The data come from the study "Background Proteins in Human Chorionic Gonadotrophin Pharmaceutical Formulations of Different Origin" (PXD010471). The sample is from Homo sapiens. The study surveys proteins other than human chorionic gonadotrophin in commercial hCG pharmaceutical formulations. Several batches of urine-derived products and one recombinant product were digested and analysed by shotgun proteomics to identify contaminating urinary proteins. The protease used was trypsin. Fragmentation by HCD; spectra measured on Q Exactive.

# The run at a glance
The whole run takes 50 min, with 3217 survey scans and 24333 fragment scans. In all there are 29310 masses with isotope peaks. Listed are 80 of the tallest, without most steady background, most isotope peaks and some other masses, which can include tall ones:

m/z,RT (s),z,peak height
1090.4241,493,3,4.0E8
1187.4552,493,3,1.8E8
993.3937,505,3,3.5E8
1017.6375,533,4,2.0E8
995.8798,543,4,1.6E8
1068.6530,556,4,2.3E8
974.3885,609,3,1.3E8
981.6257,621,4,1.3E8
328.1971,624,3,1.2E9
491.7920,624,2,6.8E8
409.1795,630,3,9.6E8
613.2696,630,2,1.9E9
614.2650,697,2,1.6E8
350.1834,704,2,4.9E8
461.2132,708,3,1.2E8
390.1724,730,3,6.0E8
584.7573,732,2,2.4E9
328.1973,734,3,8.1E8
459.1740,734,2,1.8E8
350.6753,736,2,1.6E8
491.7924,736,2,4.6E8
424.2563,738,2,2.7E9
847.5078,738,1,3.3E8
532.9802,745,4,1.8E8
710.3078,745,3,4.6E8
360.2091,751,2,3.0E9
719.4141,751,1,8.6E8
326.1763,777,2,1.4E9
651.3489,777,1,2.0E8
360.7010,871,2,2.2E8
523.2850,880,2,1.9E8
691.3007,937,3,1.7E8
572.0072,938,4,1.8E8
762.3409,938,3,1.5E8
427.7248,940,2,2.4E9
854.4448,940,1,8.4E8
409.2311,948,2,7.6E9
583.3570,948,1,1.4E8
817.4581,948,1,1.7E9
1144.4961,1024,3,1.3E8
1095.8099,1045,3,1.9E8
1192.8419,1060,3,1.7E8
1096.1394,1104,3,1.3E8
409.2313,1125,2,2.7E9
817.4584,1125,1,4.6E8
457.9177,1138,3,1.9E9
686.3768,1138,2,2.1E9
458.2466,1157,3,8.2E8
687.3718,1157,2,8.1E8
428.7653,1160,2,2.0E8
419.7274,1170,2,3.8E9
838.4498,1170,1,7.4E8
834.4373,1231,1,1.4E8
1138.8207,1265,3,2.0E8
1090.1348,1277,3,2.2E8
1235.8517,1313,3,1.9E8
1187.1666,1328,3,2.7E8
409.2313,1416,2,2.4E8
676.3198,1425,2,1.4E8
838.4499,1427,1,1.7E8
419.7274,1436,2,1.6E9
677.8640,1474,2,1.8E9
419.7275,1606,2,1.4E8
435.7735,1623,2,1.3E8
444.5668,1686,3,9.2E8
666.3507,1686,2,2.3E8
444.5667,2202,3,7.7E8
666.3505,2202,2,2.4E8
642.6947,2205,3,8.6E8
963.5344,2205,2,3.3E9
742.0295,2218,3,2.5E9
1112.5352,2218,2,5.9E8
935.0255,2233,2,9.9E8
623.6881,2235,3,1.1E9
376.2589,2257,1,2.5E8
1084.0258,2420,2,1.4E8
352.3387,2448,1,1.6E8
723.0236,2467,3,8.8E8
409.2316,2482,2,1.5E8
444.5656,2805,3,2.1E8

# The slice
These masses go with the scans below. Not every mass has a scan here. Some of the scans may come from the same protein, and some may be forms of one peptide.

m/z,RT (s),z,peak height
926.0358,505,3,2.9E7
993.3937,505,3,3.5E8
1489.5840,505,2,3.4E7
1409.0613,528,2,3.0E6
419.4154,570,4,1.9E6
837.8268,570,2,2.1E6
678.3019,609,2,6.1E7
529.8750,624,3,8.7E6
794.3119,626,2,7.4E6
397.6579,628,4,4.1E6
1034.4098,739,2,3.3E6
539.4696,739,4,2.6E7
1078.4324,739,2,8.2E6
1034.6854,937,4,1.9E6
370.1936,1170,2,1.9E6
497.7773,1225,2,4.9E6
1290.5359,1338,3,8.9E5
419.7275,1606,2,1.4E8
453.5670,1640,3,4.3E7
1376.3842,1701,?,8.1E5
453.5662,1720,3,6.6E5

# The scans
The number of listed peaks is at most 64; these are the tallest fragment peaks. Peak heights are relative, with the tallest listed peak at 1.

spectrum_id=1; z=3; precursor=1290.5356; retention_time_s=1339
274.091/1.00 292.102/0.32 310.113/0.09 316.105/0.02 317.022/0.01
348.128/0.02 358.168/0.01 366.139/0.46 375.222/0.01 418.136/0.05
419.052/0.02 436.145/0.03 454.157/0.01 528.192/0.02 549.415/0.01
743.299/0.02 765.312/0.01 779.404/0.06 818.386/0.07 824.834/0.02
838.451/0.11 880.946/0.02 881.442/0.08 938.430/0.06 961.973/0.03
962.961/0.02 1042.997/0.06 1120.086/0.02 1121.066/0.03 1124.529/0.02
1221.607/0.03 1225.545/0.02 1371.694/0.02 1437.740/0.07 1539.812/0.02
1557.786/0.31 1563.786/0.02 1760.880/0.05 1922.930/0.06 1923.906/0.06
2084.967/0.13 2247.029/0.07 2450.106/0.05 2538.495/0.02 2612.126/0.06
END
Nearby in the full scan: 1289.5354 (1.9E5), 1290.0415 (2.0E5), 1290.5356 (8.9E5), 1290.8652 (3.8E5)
First choice: no reliable match

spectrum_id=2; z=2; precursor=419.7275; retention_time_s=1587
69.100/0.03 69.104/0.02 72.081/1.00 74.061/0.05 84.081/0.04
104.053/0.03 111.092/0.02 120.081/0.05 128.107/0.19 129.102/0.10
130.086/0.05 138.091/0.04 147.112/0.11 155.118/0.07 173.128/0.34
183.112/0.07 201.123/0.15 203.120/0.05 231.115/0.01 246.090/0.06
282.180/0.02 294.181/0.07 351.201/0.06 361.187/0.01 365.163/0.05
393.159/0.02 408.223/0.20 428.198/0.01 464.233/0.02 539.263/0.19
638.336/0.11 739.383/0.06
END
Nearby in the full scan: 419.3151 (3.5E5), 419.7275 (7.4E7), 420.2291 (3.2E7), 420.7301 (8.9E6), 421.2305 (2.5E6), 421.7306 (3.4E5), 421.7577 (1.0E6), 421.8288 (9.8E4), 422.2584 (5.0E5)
First choice: VTVMGGFK (99%)
Peak labels: 72.081 = imm V | 74.061 = imm T | 84.081 = imm K-17 | 104.053 = imm M | 120.081 = imm F | 129.102 = y1-18 | 130.086 = y1-17 | 147.112 = y1 | 173.128 = a2 | 183.112 = b2-18 | 201.123 = b2 | 203.120 = internal-VM-28 | 231.115 = internal-VM | 246.090 = internal-MGG | 282.180 = b3-18 | 294.181 = y2 | 351.201 = y3 | 361.187 = y7-18^2 | 393.159 = internal-MGGF | 408.223 = y4 | 539.263 = y5 | 638.336 = y6 | 739.383 = y7

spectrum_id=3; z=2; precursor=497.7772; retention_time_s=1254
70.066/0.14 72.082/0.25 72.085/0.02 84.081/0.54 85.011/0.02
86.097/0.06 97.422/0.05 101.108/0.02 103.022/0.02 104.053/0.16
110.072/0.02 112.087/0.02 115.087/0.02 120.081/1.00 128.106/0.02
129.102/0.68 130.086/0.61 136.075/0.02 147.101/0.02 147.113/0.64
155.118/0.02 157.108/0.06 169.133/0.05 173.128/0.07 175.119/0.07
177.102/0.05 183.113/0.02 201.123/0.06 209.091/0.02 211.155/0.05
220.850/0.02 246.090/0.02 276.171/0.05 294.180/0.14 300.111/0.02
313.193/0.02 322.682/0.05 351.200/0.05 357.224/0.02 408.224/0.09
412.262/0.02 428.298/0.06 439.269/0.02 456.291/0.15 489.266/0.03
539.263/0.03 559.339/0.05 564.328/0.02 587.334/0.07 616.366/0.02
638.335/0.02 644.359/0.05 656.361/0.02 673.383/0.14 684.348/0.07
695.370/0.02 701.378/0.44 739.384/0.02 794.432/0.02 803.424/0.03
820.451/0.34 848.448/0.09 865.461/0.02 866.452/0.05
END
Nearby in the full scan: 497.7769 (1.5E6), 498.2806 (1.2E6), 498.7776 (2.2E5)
Compared with scan 2, the neutral mass is about 156.10 Da heavier. Shared peaks include scan 2's y1, y2, y3, y4, y5, y6 and y7. Shifted by that mass: scan 2's b2 to 357.224 (b3 here).
First choice: RVTVMGGFK (99%)
Peak labels: 72.082 = imm V | 84.081 = imm K-17 | 101.108 = imm K | 104.053 = imm M | 112.087 = imm R-17 | 120.081 = imm F | 129.102 = y1-18 | 130.086 = y1-17 | 147.113 = y1 | 173.128 = internal-VT-28 | 183.113 = internal-VT-18 | 201.123 = internal-VT | 246.090 = internal-MGG | 276.171 = y2-18 | 294.180 = y2 | 322.682 = b6^2 | 351.200 = y3 | 357.224 = b3 | 408.224 = y4 | 428.298 = a4 | 439.269 = b4-17 | 456.291 = b4 | 489.266 = parent-17^2 | 539.263 = y5 | 559.339 = a5 | 587.334 = b5 | 638.335 = y6 | 644.359 = b6 | 673.383 = a7 | 684.348 = b7-17 | 701.378 = b7 | 739.384 = y7 | 820.451 = y8-18 | 848.448 = b8

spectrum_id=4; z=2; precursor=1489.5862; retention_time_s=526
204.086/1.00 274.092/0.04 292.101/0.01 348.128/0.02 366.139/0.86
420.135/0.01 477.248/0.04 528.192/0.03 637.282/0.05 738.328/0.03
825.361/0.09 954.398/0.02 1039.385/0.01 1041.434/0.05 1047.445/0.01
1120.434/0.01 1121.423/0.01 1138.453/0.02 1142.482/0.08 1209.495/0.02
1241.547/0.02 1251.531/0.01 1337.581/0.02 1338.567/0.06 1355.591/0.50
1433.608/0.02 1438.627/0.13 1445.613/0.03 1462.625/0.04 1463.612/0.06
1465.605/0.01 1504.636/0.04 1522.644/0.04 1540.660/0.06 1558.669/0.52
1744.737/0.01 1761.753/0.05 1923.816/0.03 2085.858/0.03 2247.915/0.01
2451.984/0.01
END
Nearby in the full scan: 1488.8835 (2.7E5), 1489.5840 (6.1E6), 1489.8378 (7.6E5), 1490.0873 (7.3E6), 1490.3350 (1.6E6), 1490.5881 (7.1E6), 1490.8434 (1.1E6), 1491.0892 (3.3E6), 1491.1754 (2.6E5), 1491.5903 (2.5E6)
First choice: NVTSESTC[Carbamidomethyl]C[Carbamidomethyl]VAK with an N-glycan of about 1623 Da, composition not settled (90%)
Peak labels: 204.086 = ox HexNAc | 366.139 = ox HexHexNAc | 420.135 = internal-C[Carbamidomethyl]C[Carbamidomethyl]V | 477.248 = y4 | 528.192 = ox Hex2HexNAc | 637.282 = y5 | 738.328 = y6 | 825.361 = y7 | 954.398 = y8 | 1039.385 = b9 | 1041.434 = y9 | 1120.434 = b10-18 | 1121.423 = b10-17 | 1138.453 = b10 | 1142.482 = y10 | 1209.495 = b11 | 1241.547 = y11 | 1355.591 = Y0 | 1558.669 = Y1 | 1761.753 = Y2 | 1923.816 = Y3 | 2085.858 = Y4 | 2247.915 = Y5

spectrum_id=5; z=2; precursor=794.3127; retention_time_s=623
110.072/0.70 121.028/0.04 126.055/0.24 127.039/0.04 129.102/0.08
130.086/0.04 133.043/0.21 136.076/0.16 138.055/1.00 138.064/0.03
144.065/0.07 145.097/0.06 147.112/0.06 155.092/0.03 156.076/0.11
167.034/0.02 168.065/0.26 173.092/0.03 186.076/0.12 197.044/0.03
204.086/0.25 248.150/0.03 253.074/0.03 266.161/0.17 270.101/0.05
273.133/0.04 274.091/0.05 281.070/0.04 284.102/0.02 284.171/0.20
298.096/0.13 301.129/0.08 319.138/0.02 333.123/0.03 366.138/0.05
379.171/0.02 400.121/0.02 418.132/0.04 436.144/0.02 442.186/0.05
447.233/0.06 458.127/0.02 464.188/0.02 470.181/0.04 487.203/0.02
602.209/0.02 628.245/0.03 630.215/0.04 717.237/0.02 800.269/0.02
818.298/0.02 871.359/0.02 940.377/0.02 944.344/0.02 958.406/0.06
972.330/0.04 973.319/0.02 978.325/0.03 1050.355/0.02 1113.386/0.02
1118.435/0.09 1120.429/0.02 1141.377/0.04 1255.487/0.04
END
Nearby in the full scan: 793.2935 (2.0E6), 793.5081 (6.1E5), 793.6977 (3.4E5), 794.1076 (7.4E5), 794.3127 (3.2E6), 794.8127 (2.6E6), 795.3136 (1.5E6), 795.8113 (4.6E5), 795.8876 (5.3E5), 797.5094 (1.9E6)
First choice: TAC[Carbamidomethyl]HC[Carbamidomethyl]STC[Carbamidomethyl]YYHK (99%)
Peak labels: 110.072 = imm H | 129.102 = y1-18 | 130.086 = y1-17 | 133.043 = imm C(cam) | 136.076 = imm Y | 145.097 = a2 | 147.112 = y1 | 173.092 = b2 | 266.161 = y2-18 | 284.171 = y2 | 333.123 = b3 | 442.186 = a4 | 447.233 = y3 | 458.127 = internal-C[Carbamidomethyl]HC[Carbamidomethyl] | 464.188 = internal-YYH | 470.181 = b4 | 628.245 = y9^2 | 630.215 = b5 | 717.237 = b6 | 800.269 = b7-18 | 818.298 = b7 | 958.406 = y7 | 978.325 = b8 | 1113.386 = a9 | 1118.435 = y8 | 1141.377 = b9 | 1255.487 = y9

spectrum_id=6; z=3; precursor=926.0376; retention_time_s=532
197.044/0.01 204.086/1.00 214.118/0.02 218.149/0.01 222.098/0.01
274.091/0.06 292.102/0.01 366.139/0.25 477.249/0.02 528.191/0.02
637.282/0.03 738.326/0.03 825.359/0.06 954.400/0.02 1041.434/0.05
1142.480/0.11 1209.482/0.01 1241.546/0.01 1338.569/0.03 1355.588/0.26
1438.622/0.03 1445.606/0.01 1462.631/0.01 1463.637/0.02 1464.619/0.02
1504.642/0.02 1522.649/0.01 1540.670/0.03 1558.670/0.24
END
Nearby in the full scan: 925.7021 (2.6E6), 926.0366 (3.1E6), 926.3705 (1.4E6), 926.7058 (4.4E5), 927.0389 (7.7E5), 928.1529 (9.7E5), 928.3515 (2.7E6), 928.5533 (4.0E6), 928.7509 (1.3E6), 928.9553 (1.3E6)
First choice: NVTSESTC[Carbamidomethyl]C[Carbamidomethyl]VAK plus an N-glycan near 1420 Da; its composition is open, taking the precursor as the M+1 isotope peak (90%)
Peak labels: 204.086 = ox HexNAc | 214.118 = b2 | 218.149 = y2 | 366.139 = ox HexHexNAc | 477.249 = y4 | 528.191 = ox Hex2HexNAc | 637.282 = y5 | 738.326 = y6 | 825.359 = y7 | 954.400 = y8 | 1041.434 = y9 | 1142.480 = y10 | 1209.482 = b11 | 1241.546 = y11 | 1355.588 = Y0 | 1558.670 = Y1

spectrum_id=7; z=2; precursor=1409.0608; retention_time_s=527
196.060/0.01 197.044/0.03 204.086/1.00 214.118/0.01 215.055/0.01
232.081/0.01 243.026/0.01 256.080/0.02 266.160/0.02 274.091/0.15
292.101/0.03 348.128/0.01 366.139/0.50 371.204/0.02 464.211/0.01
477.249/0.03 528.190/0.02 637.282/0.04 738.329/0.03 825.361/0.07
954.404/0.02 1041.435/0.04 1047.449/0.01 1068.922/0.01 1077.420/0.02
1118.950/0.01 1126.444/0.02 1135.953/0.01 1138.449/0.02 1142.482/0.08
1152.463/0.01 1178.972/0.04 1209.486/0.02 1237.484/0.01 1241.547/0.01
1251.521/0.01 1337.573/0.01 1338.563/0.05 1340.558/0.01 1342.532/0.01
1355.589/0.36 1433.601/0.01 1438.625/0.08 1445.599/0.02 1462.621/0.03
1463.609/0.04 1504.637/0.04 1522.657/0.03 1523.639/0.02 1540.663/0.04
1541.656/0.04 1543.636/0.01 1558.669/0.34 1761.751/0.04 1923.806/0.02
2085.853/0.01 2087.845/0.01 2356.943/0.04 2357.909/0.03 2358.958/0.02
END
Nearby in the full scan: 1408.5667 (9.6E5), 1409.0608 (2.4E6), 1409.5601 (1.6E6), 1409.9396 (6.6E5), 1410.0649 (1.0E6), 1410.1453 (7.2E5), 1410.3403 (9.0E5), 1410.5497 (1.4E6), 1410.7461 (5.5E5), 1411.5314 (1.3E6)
First choice: NVTSESTC[Carbamidomethyl]C[Carbamidomethyl]VAK with an N-glycan of about 1461 Da, composition not settled, taking the precursor as the M+1 isotope peak (90%)
Peak labels: 204.086 = ox HexNAc | 214.118 = b2 | 366.139 = ox HexHexNAc | 477.249 = y4 | 528.190 = ox Hex2HexNAc | 637.282 = y5 | 738.329 = y6 | 825.361 = y7 | 954.404 = y8 | 1041.435 = y9 | 1138.449 = b10 | 1142.482 = y10 | 1209.486 = b11 | 1241.547 = y11 | 1355.589 = Y0 | 1558.669 = Y1 | 1761.751 = Y2 | 1923.806 = Y3 | 2085.853 = Y4

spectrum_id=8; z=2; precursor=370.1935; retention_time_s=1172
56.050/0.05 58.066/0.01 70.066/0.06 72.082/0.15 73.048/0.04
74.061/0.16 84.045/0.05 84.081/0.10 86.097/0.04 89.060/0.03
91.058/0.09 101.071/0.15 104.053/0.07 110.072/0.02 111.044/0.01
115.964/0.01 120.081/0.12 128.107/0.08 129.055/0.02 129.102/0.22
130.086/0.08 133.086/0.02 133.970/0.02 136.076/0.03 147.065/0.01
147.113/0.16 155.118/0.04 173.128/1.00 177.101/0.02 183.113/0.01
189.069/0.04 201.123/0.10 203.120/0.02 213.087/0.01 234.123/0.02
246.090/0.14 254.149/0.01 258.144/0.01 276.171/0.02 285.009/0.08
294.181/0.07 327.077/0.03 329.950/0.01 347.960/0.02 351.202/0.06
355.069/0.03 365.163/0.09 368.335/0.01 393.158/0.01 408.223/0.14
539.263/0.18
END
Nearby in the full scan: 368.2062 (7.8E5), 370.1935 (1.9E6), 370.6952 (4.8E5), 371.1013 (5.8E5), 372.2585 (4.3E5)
Against scan 2, the neutral mass is about 99.07 Da lighter. The peaks in common include that scan's y1, y2, y3, y4 and y5.
First choice: TVMGGFK (99%)
Peak labels: 72.082 = imm V | 74.061 = a1 | 84.081 = imm K-17 | 104.053 = imm M | 120.081 = imm F | 129.102 = y1-18 | 130.086 = y1-17 | 147.113 = y1 | 173.128 = a2 | 183.113 = b2-18 | 189.069 = internal-MG | 201.123 = b2 | 246.090 = internal-MGG | 276.171 = y2-18 | 294.181 = y2 | 351.202 = y3 | 393.158 = internal-MGGF | 408.223 = y4 | 539.263 = y5

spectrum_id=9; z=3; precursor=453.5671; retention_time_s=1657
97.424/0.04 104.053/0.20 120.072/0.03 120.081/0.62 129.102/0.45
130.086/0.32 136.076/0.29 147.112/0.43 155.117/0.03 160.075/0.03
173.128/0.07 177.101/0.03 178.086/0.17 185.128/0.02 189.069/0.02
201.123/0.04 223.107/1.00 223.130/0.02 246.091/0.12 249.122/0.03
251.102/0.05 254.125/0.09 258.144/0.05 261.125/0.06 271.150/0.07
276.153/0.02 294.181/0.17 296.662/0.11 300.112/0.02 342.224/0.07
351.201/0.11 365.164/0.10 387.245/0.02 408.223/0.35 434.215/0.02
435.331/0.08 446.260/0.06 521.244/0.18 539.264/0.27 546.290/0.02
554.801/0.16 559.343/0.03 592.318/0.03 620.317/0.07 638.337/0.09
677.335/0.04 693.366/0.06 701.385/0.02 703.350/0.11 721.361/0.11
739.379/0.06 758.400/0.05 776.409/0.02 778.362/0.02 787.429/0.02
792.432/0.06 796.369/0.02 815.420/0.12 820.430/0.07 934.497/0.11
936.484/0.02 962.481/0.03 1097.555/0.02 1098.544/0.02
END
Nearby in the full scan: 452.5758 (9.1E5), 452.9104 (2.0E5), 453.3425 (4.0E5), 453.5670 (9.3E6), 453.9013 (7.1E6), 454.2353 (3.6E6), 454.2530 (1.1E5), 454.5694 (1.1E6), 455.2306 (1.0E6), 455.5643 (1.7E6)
Against scan 3, the neutral mass is about 364.14 Da heavier. The peaks in common include scan 3's y1, y2, y3, y4, y5, y6 and y7. Moved by the same mass: scan 3's b3 to 721.361 (b6 here), b4 to 820.430 (b7 here).
First choice: SYNRVTVMGGFK (99%)
Peak labels: 104.053 = imm M | 120.081 = imm F | 129.102 = y1-18 | 130.086 = y1-17 | 136.076 = imm Y | 147.112 = y1 | 173.128 = internal-VT-28 | 189.069 = internal-MG | 201.123 = internal-VT | 223.107 = a2 | 246.091 = internal-MGG | 251.102 = b2 | 261.125 = b4^2 | 271.150 = internal-NR | 294.181 = y2 | 351.201 = y3 | 408.223 = y4 | 434.215 = internal-YNR | 521.244 = b4 | 539.264 = y5 | 546.290 = y10-17^2 | 554.801 = y10^2 | 592.318 = a5 | 620.317 = b5 | 638.337 = y6 | 693.366 = a6 | 703.350 = b6-18 | 721.361 = b6 | 739.379 = y7 | 792.432 = a7 | 820.430 = b7

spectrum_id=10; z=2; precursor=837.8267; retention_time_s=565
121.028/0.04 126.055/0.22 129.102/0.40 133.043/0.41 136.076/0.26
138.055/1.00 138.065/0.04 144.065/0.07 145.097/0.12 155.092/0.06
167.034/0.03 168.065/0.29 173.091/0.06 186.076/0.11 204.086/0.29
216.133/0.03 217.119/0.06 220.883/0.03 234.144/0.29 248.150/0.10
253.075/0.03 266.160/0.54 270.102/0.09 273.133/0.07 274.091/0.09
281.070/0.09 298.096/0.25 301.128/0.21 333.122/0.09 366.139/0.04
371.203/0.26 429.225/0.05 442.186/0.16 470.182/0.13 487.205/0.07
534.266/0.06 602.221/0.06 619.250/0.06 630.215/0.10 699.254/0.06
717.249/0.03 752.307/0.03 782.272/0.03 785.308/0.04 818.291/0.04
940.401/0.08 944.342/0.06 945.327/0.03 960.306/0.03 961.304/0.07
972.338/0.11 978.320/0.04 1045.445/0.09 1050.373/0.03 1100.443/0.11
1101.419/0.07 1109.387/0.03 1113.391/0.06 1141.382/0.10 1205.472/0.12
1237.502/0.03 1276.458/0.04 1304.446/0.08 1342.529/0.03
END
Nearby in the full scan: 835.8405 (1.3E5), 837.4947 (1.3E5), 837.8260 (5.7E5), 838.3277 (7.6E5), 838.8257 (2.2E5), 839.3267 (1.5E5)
Relative to scan 5, the neutral mass is about 87.03 Da heavier. Shared peaks include scan 5's b2, b3, b4, b5, b6, b7, b8 and b9. Moved by the same mass: that scan's y1 to 234.144 (y2 here), y2 to 371.203 (y3 here), y3 to 534.266 (y4 here), y7 to 1045.445 (y8 here), y8 to 1205.472 (y9 here).
First choice: TAC[Carbamidomethyl]HC[Carbamidomethyl]STC[Carbamidomethyl]YYHKS (99%)
Peak labels: 133.043 = imm C(cam) | 136.076 = imm Y | 145.097 = a2 | 173.091 = b2 | 216.133 = y2-18 | 217.119 = y2-17 | 234.144 = y2 | 333.122 = b3 | 371.203 = y3 | 429.225 = internal-YHK | 442.186 = a4 | 470.182 = b4 | 534.266 = y4 | 602.221 = a5 | 630.215 = b5 | 717.249 = b6 | 785.308 = b12^2 | 818.291 = b7 | 940.401 = y7-18 | 960.306 = b8-18 | 978.320 = b8 | 1045.445 = y8 | 1113.391 = a9 | 1141.382 = b9 | 1205.472 = y9 | 1276.458 = a10 | 1304.446 = b10 | 1342.529 = y10

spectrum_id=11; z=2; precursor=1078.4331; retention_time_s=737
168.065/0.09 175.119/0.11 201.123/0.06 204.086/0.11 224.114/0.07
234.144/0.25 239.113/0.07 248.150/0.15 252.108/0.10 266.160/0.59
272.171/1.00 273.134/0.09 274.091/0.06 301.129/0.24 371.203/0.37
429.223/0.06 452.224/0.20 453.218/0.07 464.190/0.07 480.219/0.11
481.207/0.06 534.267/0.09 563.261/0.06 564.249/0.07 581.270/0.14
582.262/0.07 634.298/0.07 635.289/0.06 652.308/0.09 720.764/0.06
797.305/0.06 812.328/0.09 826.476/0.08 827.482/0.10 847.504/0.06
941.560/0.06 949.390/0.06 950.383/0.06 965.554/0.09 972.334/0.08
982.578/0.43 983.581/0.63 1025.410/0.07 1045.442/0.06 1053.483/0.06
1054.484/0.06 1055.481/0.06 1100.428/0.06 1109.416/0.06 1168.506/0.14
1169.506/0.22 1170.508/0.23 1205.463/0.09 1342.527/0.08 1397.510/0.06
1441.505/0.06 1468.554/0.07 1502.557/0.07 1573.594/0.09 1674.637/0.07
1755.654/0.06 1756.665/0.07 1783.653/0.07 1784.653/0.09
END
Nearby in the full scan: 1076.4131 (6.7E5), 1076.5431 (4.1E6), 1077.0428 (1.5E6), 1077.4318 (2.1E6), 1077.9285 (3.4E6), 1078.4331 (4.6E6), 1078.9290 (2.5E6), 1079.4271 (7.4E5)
First choice: VENHTAC[Carbamidomethyl]HC[Carbamidomethyl]STC[Carbamidomethyl]YYHKS selected as M+2 (99%)
Peak labels: 201.123 = a2 | 234.144 = y2 | 371.203 = y3 | 429.223 = internal-YHK | 452.224 = a4 | 464.190 = internal-YYH | 480.219 = b4 | 534.267 = y4 | 563.261 = b5-18 | 564.249 = b5-17 | 581.270 = b5 | 634.298 = b6-18 | 652.308 = b6 | 720.764 = b12-17^2 | 812.328 = b7 | 949.390 = b8 | 1045.442 = y8 | 1109.416 = b9 | 1205.463 = y9 | 1342.527 = y10 | 1502.557 = y11 | 1573.594 = y12 | 1674.637 = y13 | 1755.654 = a14 | 1756.665 = a14 M+1 | 1783.653 = b14 | 1784.653 = b14 M+1

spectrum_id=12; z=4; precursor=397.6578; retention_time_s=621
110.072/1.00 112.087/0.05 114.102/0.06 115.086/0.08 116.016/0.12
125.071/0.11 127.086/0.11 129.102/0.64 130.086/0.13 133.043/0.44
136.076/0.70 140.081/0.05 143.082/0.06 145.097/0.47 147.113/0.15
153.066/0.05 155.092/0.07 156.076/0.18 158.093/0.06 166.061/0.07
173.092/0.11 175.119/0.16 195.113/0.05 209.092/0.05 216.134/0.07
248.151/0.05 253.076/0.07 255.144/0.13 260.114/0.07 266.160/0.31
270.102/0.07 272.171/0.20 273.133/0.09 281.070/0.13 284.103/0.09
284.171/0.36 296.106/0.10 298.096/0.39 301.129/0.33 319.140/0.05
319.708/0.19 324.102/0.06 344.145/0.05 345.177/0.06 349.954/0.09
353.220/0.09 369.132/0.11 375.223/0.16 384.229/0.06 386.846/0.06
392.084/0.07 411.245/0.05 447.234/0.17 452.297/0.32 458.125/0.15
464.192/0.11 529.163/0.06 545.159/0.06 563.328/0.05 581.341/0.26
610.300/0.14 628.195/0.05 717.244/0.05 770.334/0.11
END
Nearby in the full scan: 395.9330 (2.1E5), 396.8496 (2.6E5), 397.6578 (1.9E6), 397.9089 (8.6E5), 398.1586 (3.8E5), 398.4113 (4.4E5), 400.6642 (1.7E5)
Same neutral mass as scan 5, at another charge and at about the same time. Recurring here: scan 5's b2, b6, y1, y2 and y3.
First choice: TAC[Carbamidomethyl]HC[Carbamidomethyl]STC[Carbamidomethyl]YYHK (99%)
Peak labels: 110.072 = imm H | 129.102 = y1-18 | 130.086 = y1-17 | 133.043 = imm C(cam) | 136.076 = imm Y | 145.097 = a2 | 147.113 = y1 | 173.092 = b2 | 266.160 = y2-18 | 284.171 = y2 | 369.132 = internal-AC[Carbamidomethyl]H | 447.234 = y3 | 458.125 = internal-C[Carbamidomethyl]HC[Carbamidomethyl] | 464.192 = internal-YYH | 529.163 = internal-AC[Carbamidomethyl]HC[Carbamidomethyl] | 545.159 = internal-C[Carbamidomethyl]HC[Carbamidomethyl]S | 610.300 = y4 | 717.244 = b6 | 770.334 = y5

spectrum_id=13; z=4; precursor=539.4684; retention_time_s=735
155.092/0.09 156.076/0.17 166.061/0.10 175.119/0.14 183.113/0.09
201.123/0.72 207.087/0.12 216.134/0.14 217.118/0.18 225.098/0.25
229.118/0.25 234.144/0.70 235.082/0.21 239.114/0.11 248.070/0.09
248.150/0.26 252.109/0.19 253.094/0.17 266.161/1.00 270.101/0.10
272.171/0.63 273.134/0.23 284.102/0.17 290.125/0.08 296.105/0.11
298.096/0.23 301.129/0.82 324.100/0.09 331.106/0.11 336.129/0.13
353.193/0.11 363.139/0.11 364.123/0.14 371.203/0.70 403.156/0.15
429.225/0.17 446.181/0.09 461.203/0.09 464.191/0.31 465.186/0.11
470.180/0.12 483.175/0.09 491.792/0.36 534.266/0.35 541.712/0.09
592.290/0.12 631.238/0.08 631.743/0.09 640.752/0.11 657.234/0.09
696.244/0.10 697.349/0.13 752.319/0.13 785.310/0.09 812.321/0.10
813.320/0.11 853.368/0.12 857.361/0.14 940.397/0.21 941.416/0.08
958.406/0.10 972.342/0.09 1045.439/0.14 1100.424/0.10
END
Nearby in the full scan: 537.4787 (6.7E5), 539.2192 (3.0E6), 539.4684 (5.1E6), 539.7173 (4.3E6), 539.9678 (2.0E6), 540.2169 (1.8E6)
Relative to scan 10, this peptide measures about 480.21 Da heavier. Shared peaks include scan 10's y2, y3, y4 and y8. Shifted by that mass: scan 10's b3 to 813.320 (b7 here).
First choice: VEN[Deamidated]HTAC[Carbamidomethyl]HC[Carbamidomethyl]STC[Carbamidomethyl]YYHKS (70%) / VENHTAC[Carbamidomethyl]HC[Carbamidomethyl]STC[Carbamidomethyl]YYHKS selected as M+1 (20%)
Peak labels under the best match: 201.123 = a2 | 216.134 = y2-18 | 217.118 = y2-17 | 229.118 = b2 | 234.144 = y2 | 353.193 = y3-18 | 371.203 = y3 | 429.225 = internal-YHK | 464.191 = internal-YYH | 470.180 = internal-HTAC[Carbamidomethyl] | 534.266 = y4 | 592.290 = internal-YYHK | 813.320 = b7 | 857.361 = y6 | 940.397 = y7-18 | 958.406 = y7 | 1045.439 = y8

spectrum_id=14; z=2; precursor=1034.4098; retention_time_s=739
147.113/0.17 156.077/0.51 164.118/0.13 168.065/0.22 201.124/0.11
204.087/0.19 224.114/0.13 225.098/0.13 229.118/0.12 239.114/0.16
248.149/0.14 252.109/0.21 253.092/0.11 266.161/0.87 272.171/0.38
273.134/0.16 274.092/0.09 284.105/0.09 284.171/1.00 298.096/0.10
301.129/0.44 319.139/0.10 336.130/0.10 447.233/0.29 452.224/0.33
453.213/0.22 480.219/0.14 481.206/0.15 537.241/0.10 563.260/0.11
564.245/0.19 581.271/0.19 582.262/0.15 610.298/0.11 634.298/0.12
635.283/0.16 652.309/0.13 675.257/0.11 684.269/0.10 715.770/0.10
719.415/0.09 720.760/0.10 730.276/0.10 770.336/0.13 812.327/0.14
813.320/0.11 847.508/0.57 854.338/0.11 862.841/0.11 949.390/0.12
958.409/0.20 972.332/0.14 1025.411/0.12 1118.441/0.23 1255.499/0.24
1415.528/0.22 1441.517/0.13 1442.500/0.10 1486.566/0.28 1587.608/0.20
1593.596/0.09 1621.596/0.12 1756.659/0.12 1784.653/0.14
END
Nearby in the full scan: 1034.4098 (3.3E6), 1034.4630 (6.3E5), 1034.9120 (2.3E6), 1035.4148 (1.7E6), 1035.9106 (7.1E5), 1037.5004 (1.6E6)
First choice: VENHTAC[Carbamidomethyl]HC[Carbamidomethyl]STC[Carbamidomethyl]YYHK selected as M+1 (90%) / VEN[Deamidated]HTAC[Carbamidomethyl]HC[Carbamidomethyl]STC[Carbamidomethyl]YYHK (5%)
Peak labels under the best match: 147.113 = y1 | 201.124 = a2 | 224.114 = internal-NH-28 | 229.118 = b2 | 239.114 = internal-HT | 252.109 = internal-NH | 266.161 = y2-18 | 273.134 = internal-YH-28 | 284.171 = y2 | 298.096 = internal-C[Carbamidomethyl]H | 301.129 = internal-YH | 447.233 = y3 | 452.224 = a4 | 480.219 = b4 | 563.260 = b5-18 | 564.245 = b5-17 | 581.271 = b5 | 610.298 = y4 | 634.298 = b6-18 | 635.283 = b6-17 | 652.309 = b6 | 720.760 = b12-17^2 | 770.336 = y5 | 812.327 = b7 | 862.841 = y13^2 | 949.390 = b8 | 958.409 = y7 | 1025.411 = parent-17^2 | 1118.441 = y8 | 1255.499 = y9 | 1415.528 = y10 | 1486.566 = y11 | 1587.608 = y12

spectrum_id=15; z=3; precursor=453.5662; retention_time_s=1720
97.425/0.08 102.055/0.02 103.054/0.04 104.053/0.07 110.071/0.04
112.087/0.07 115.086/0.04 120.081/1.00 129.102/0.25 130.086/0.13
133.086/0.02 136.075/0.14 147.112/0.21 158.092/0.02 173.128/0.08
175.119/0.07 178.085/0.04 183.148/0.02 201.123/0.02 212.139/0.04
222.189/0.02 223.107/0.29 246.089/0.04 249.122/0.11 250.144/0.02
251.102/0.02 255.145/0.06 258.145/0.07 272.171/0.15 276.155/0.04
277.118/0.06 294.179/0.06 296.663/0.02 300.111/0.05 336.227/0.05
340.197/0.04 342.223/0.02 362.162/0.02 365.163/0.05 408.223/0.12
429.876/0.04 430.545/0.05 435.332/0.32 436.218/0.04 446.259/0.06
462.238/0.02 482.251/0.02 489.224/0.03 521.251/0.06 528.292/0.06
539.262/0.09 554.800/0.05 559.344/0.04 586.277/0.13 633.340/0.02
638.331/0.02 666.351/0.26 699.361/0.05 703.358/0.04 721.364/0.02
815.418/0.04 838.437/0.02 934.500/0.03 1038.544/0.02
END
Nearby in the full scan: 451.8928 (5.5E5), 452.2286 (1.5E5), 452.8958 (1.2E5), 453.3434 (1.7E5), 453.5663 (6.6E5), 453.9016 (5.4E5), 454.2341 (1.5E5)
The same precursor as scan 9. The peaks in common include that scan's b4, b6, y1, y2, y4, y5, y6 and y10^2.
First choice: SYNRVTVMGGFK (99%)
Peak labels: 104.053 = imm M | 112.087 = imm R-17 | 120.081 = imm F | 129.102 = y1-18 | 130.086 = y1-17 | 136.075 = imm Y | 147.112 = y1 | 173.128 = internal-VT-28 | 201.123 = internal-VT | 223.107 = a2 | 246.089 = internal-MGG | 251.102 = b2 | 294.179 = y2 | 408.223 = y4 | 521.251 = b4 | 539.262 = y5 | 554.800 = y10^2 | 638.331 = y6 | 703.358 = b6-18 | 721.364 = b6 | 838.437 = y8

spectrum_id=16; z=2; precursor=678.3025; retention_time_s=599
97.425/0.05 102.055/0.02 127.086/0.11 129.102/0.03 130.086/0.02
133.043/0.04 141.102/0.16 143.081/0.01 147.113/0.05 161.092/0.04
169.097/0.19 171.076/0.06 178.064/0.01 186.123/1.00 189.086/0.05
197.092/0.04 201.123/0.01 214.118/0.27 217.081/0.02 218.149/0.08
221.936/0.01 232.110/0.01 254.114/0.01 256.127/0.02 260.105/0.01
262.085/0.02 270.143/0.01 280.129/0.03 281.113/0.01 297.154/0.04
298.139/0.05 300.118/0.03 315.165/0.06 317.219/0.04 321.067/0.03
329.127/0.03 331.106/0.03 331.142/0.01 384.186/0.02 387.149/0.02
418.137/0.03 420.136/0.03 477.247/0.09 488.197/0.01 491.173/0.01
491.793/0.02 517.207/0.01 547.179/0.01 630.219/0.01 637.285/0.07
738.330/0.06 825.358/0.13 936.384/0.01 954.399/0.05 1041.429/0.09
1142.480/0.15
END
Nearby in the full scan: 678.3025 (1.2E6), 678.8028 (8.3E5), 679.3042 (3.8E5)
First choice: NVTSESTC[Carbamidomethyl]C[Carbamidomethyl]VAK (99%)
Peak labels: 102.055 = imm E | 129.102 = y1-18 | 130.086 = y1-17 | 133.043 = imm C(cam) | 147.113 = y1 | 161.092 = internal-TS-28 | 171.076 = internal-TS-18 | 186.123 = a2 | 189.086 = internal-TS | 197.092 = b2-17 | 201.123 = y2-17 | 214.118 = b2 | 217.081 = internal-SE | 218.149 = y2 | 232.110 = internal-C[Carbamidomethyl]V-28 | 260.105 = internal-C[Carbamidomethyl]V | 262.085 = internal-TC[Carbamidomethyl] | 297.154 = b3-18 | 298.139 = b3-17 | 315.165 = b3 | 317.219 = y3 | 321.067 = internal-C[Carbamidomethyl]C[Carbamidomethyl] | 331.142 = internal-C[Carbamidomethyl]VA | 384.186 = b4-18 | 420.136 = internal-C[Carbamidomethyl]C[Carbamidomethyl]V | 477.247 = y4 | 491.173 = internal-C[Carbamidomethyl]C[Carbamidomethyl]VA | 637.285 = y5 | 738.330 = y6 | 825.358 = y7 | 936.384 = y8-18 | 954.399 = y8 | 1041.429 = y9 | 1142.480 = y10

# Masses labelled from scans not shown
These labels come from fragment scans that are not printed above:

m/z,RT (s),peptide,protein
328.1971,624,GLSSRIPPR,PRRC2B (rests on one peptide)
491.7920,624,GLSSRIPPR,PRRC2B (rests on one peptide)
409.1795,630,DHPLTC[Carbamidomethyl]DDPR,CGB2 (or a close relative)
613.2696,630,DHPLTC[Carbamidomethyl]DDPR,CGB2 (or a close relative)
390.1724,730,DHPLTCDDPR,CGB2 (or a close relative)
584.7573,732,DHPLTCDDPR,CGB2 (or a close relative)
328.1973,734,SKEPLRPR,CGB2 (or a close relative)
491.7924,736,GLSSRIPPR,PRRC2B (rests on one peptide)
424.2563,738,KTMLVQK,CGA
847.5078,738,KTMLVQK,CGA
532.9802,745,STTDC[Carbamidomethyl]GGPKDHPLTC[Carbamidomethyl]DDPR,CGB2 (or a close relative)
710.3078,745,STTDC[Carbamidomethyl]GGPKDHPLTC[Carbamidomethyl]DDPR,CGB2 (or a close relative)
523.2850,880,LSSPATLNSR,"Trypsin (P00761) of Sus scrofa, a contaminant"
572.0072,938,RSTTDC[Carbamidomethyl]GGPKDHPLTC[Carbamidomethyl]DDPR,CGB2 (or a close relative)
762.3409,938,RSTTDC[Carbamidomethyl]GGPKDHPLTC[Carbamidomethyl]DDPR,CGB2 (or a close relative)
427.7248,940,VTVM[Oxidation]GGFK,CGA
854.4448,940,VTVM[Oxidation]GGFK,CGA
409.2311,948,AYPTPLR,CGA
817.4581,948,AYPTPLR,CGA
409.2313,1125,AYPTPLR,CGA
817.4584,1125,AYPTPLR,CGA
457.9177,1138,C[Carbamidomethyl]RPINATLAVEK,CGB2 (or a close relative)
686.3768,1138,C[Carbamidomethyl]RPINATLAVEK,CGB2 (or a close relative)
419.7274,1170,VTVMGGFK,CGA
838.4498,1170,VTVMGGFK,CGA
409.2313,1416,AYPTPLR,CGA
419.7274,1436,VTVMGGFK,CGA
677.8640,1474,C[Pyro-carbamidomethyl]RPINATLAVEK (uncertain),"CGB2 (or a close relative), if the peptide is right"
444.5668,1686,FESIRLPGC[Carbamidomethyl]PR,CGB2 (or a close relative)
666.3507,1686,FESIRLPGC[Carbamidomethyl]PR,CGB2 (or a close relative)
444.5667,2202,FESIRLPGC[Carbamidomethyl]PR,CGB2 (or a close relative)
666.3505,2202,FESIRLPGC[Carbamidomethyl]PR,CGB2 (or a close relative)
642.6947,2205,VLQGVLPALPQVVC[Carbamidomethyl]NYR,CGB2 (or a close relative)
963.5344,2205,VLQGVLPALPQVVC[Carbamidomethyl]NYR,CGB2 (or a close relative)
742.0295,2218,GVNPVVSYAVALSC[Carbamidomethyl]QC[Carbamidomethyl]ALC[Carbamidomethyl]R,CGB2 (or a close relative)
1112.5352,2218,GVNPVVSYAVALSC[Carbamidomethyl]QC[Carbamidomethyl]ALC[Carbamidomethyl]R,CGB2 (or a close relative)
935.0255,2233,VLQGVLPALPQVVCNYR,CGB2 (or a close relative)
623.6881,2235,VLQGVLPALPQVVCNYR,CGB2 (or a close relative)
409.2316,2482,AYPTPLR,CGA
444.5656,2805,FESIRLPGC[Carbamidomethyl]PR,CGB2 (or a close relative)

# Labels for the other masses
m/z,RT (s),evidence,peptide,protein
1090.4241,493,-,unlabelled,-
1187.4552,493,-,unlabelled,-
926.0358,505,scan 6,"NVTSESTC[Carbamidomethyl]C[Carbamidomethyl]VAK, glycosylated (about 1420 Da of glycan, composition uncertain), taking the precursor as the M+1 isotope peak",CGA
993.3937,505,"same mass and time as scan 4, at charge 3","NVTSESTC[Carbamidomethyl]C[Carbamidomethyl]VAK with an N-glycan of about 1623 Da, composition not settled",CGA
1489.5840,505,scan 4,NVTSESTC[Carbamidomethyl]C[Carbamidomethyl]VAK carrying about 1623 Da of N-glycan of unsettled composition,CGA
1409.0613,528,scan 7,"NVTSESTC[Carbamidomethyl]C[Carbamidomethyl]VAK plus an N-glycan near 1461 Da; its composition is open, taking the precursor as the M+1 isotope peak",CGA
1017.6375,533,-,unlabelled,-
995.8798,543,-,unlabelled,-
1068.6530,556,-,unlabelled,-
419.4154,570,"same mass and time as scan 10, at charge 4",TAC[Carbamidomethyl]HC[Carbamidomethyl]STC[Carbamidomethyl]YYHKS,CGA
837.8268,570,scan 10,TAC[Carbamidomethyl]HC[Carbamidomethyl]STC[Carbamidomethyl]YYHKS,CGA
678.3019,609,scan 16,NVTSESTC[Carbamidomethyl]C[Carbamidomethyl]VAK,CGA
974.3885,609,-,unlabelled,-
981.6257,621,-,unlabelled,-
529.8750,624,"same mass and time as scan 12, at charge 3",TAC[Carbamidomethyl]HC[Carbamidomethyl]STC[Carbamidomethyl]YYHK,CGA
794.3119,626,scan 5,TAC[Carbamidomethyl]HC[Carbamidomethyl]STC[Carbamidomethyl]YYHK,CGA
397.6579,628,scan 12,TAC[Carbamidomethyl]HC[Carbamidomethyl]STC[Carbamidomethyl]YYHK,CGA
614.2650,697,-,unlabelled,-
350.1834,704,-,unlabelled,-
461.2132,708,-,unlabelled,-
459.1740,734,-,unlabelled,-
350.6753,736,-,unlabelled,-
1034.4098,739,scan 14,VENHTAC[Carbamidomethyl]HC[Carbamidomethyl]STC[Carbamidomethyl]YYHK selected as M+1,CGA
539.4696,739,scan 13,VEN[Deamidated]HTAC[Carbamidomethyl]HC[Carbamidomethyl]STC[Carbamidomethyl]YYHKS (uncertain),CGA
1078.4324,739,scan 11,VENHTAC[Carbamidomethyl]HC[Carbamidomethyl]STC[Carbamidomethyl]YYHKS selected as M+2,CGA
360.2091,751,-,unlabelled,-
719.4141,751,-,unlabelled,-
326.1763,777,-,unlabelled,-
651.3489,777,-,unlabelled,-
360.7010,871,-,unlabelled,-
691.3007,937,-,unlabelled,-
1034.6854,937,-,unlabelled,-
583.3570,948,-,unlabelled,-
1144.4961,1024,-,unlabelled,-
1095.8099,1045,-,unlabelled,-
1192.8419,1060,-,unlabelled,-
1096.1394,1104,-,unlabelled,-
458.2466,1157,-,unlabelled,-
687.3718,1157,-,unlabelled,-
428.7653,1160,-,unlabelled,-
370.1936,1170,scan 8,TVMGGFK,CGA
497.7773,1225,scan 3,RVTVMGGFK,CGA
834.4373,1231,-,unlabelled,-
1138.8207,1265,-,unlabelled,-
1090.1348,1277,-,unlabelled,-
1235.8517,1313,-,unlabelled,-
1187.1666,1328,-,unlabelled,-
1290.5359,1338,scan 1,unlabelled,-
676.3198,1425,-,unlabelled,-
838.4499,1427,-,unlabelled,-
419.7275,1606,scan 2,VTVMGGFK,CGA
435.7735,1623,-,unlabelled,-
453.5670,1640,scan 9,SYNRVTVMGGFK,CGA
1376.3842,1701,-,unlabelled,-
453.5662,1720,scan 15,SYNRVTVMGGFK,CGA
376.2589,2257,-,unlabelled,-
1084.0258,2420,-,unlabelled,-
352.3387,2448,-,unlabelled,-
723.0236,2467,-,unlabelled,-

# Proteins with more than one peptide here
- Scans 2, 3, 4, 5, 6, 7, 8, 9, 10, 11, 12, 13, 14, 15 and 16: 9 peptides of Glycoprotein hormones alpha chain (CGA, P01215). These scans cover residues 76-116 of its 116 residues.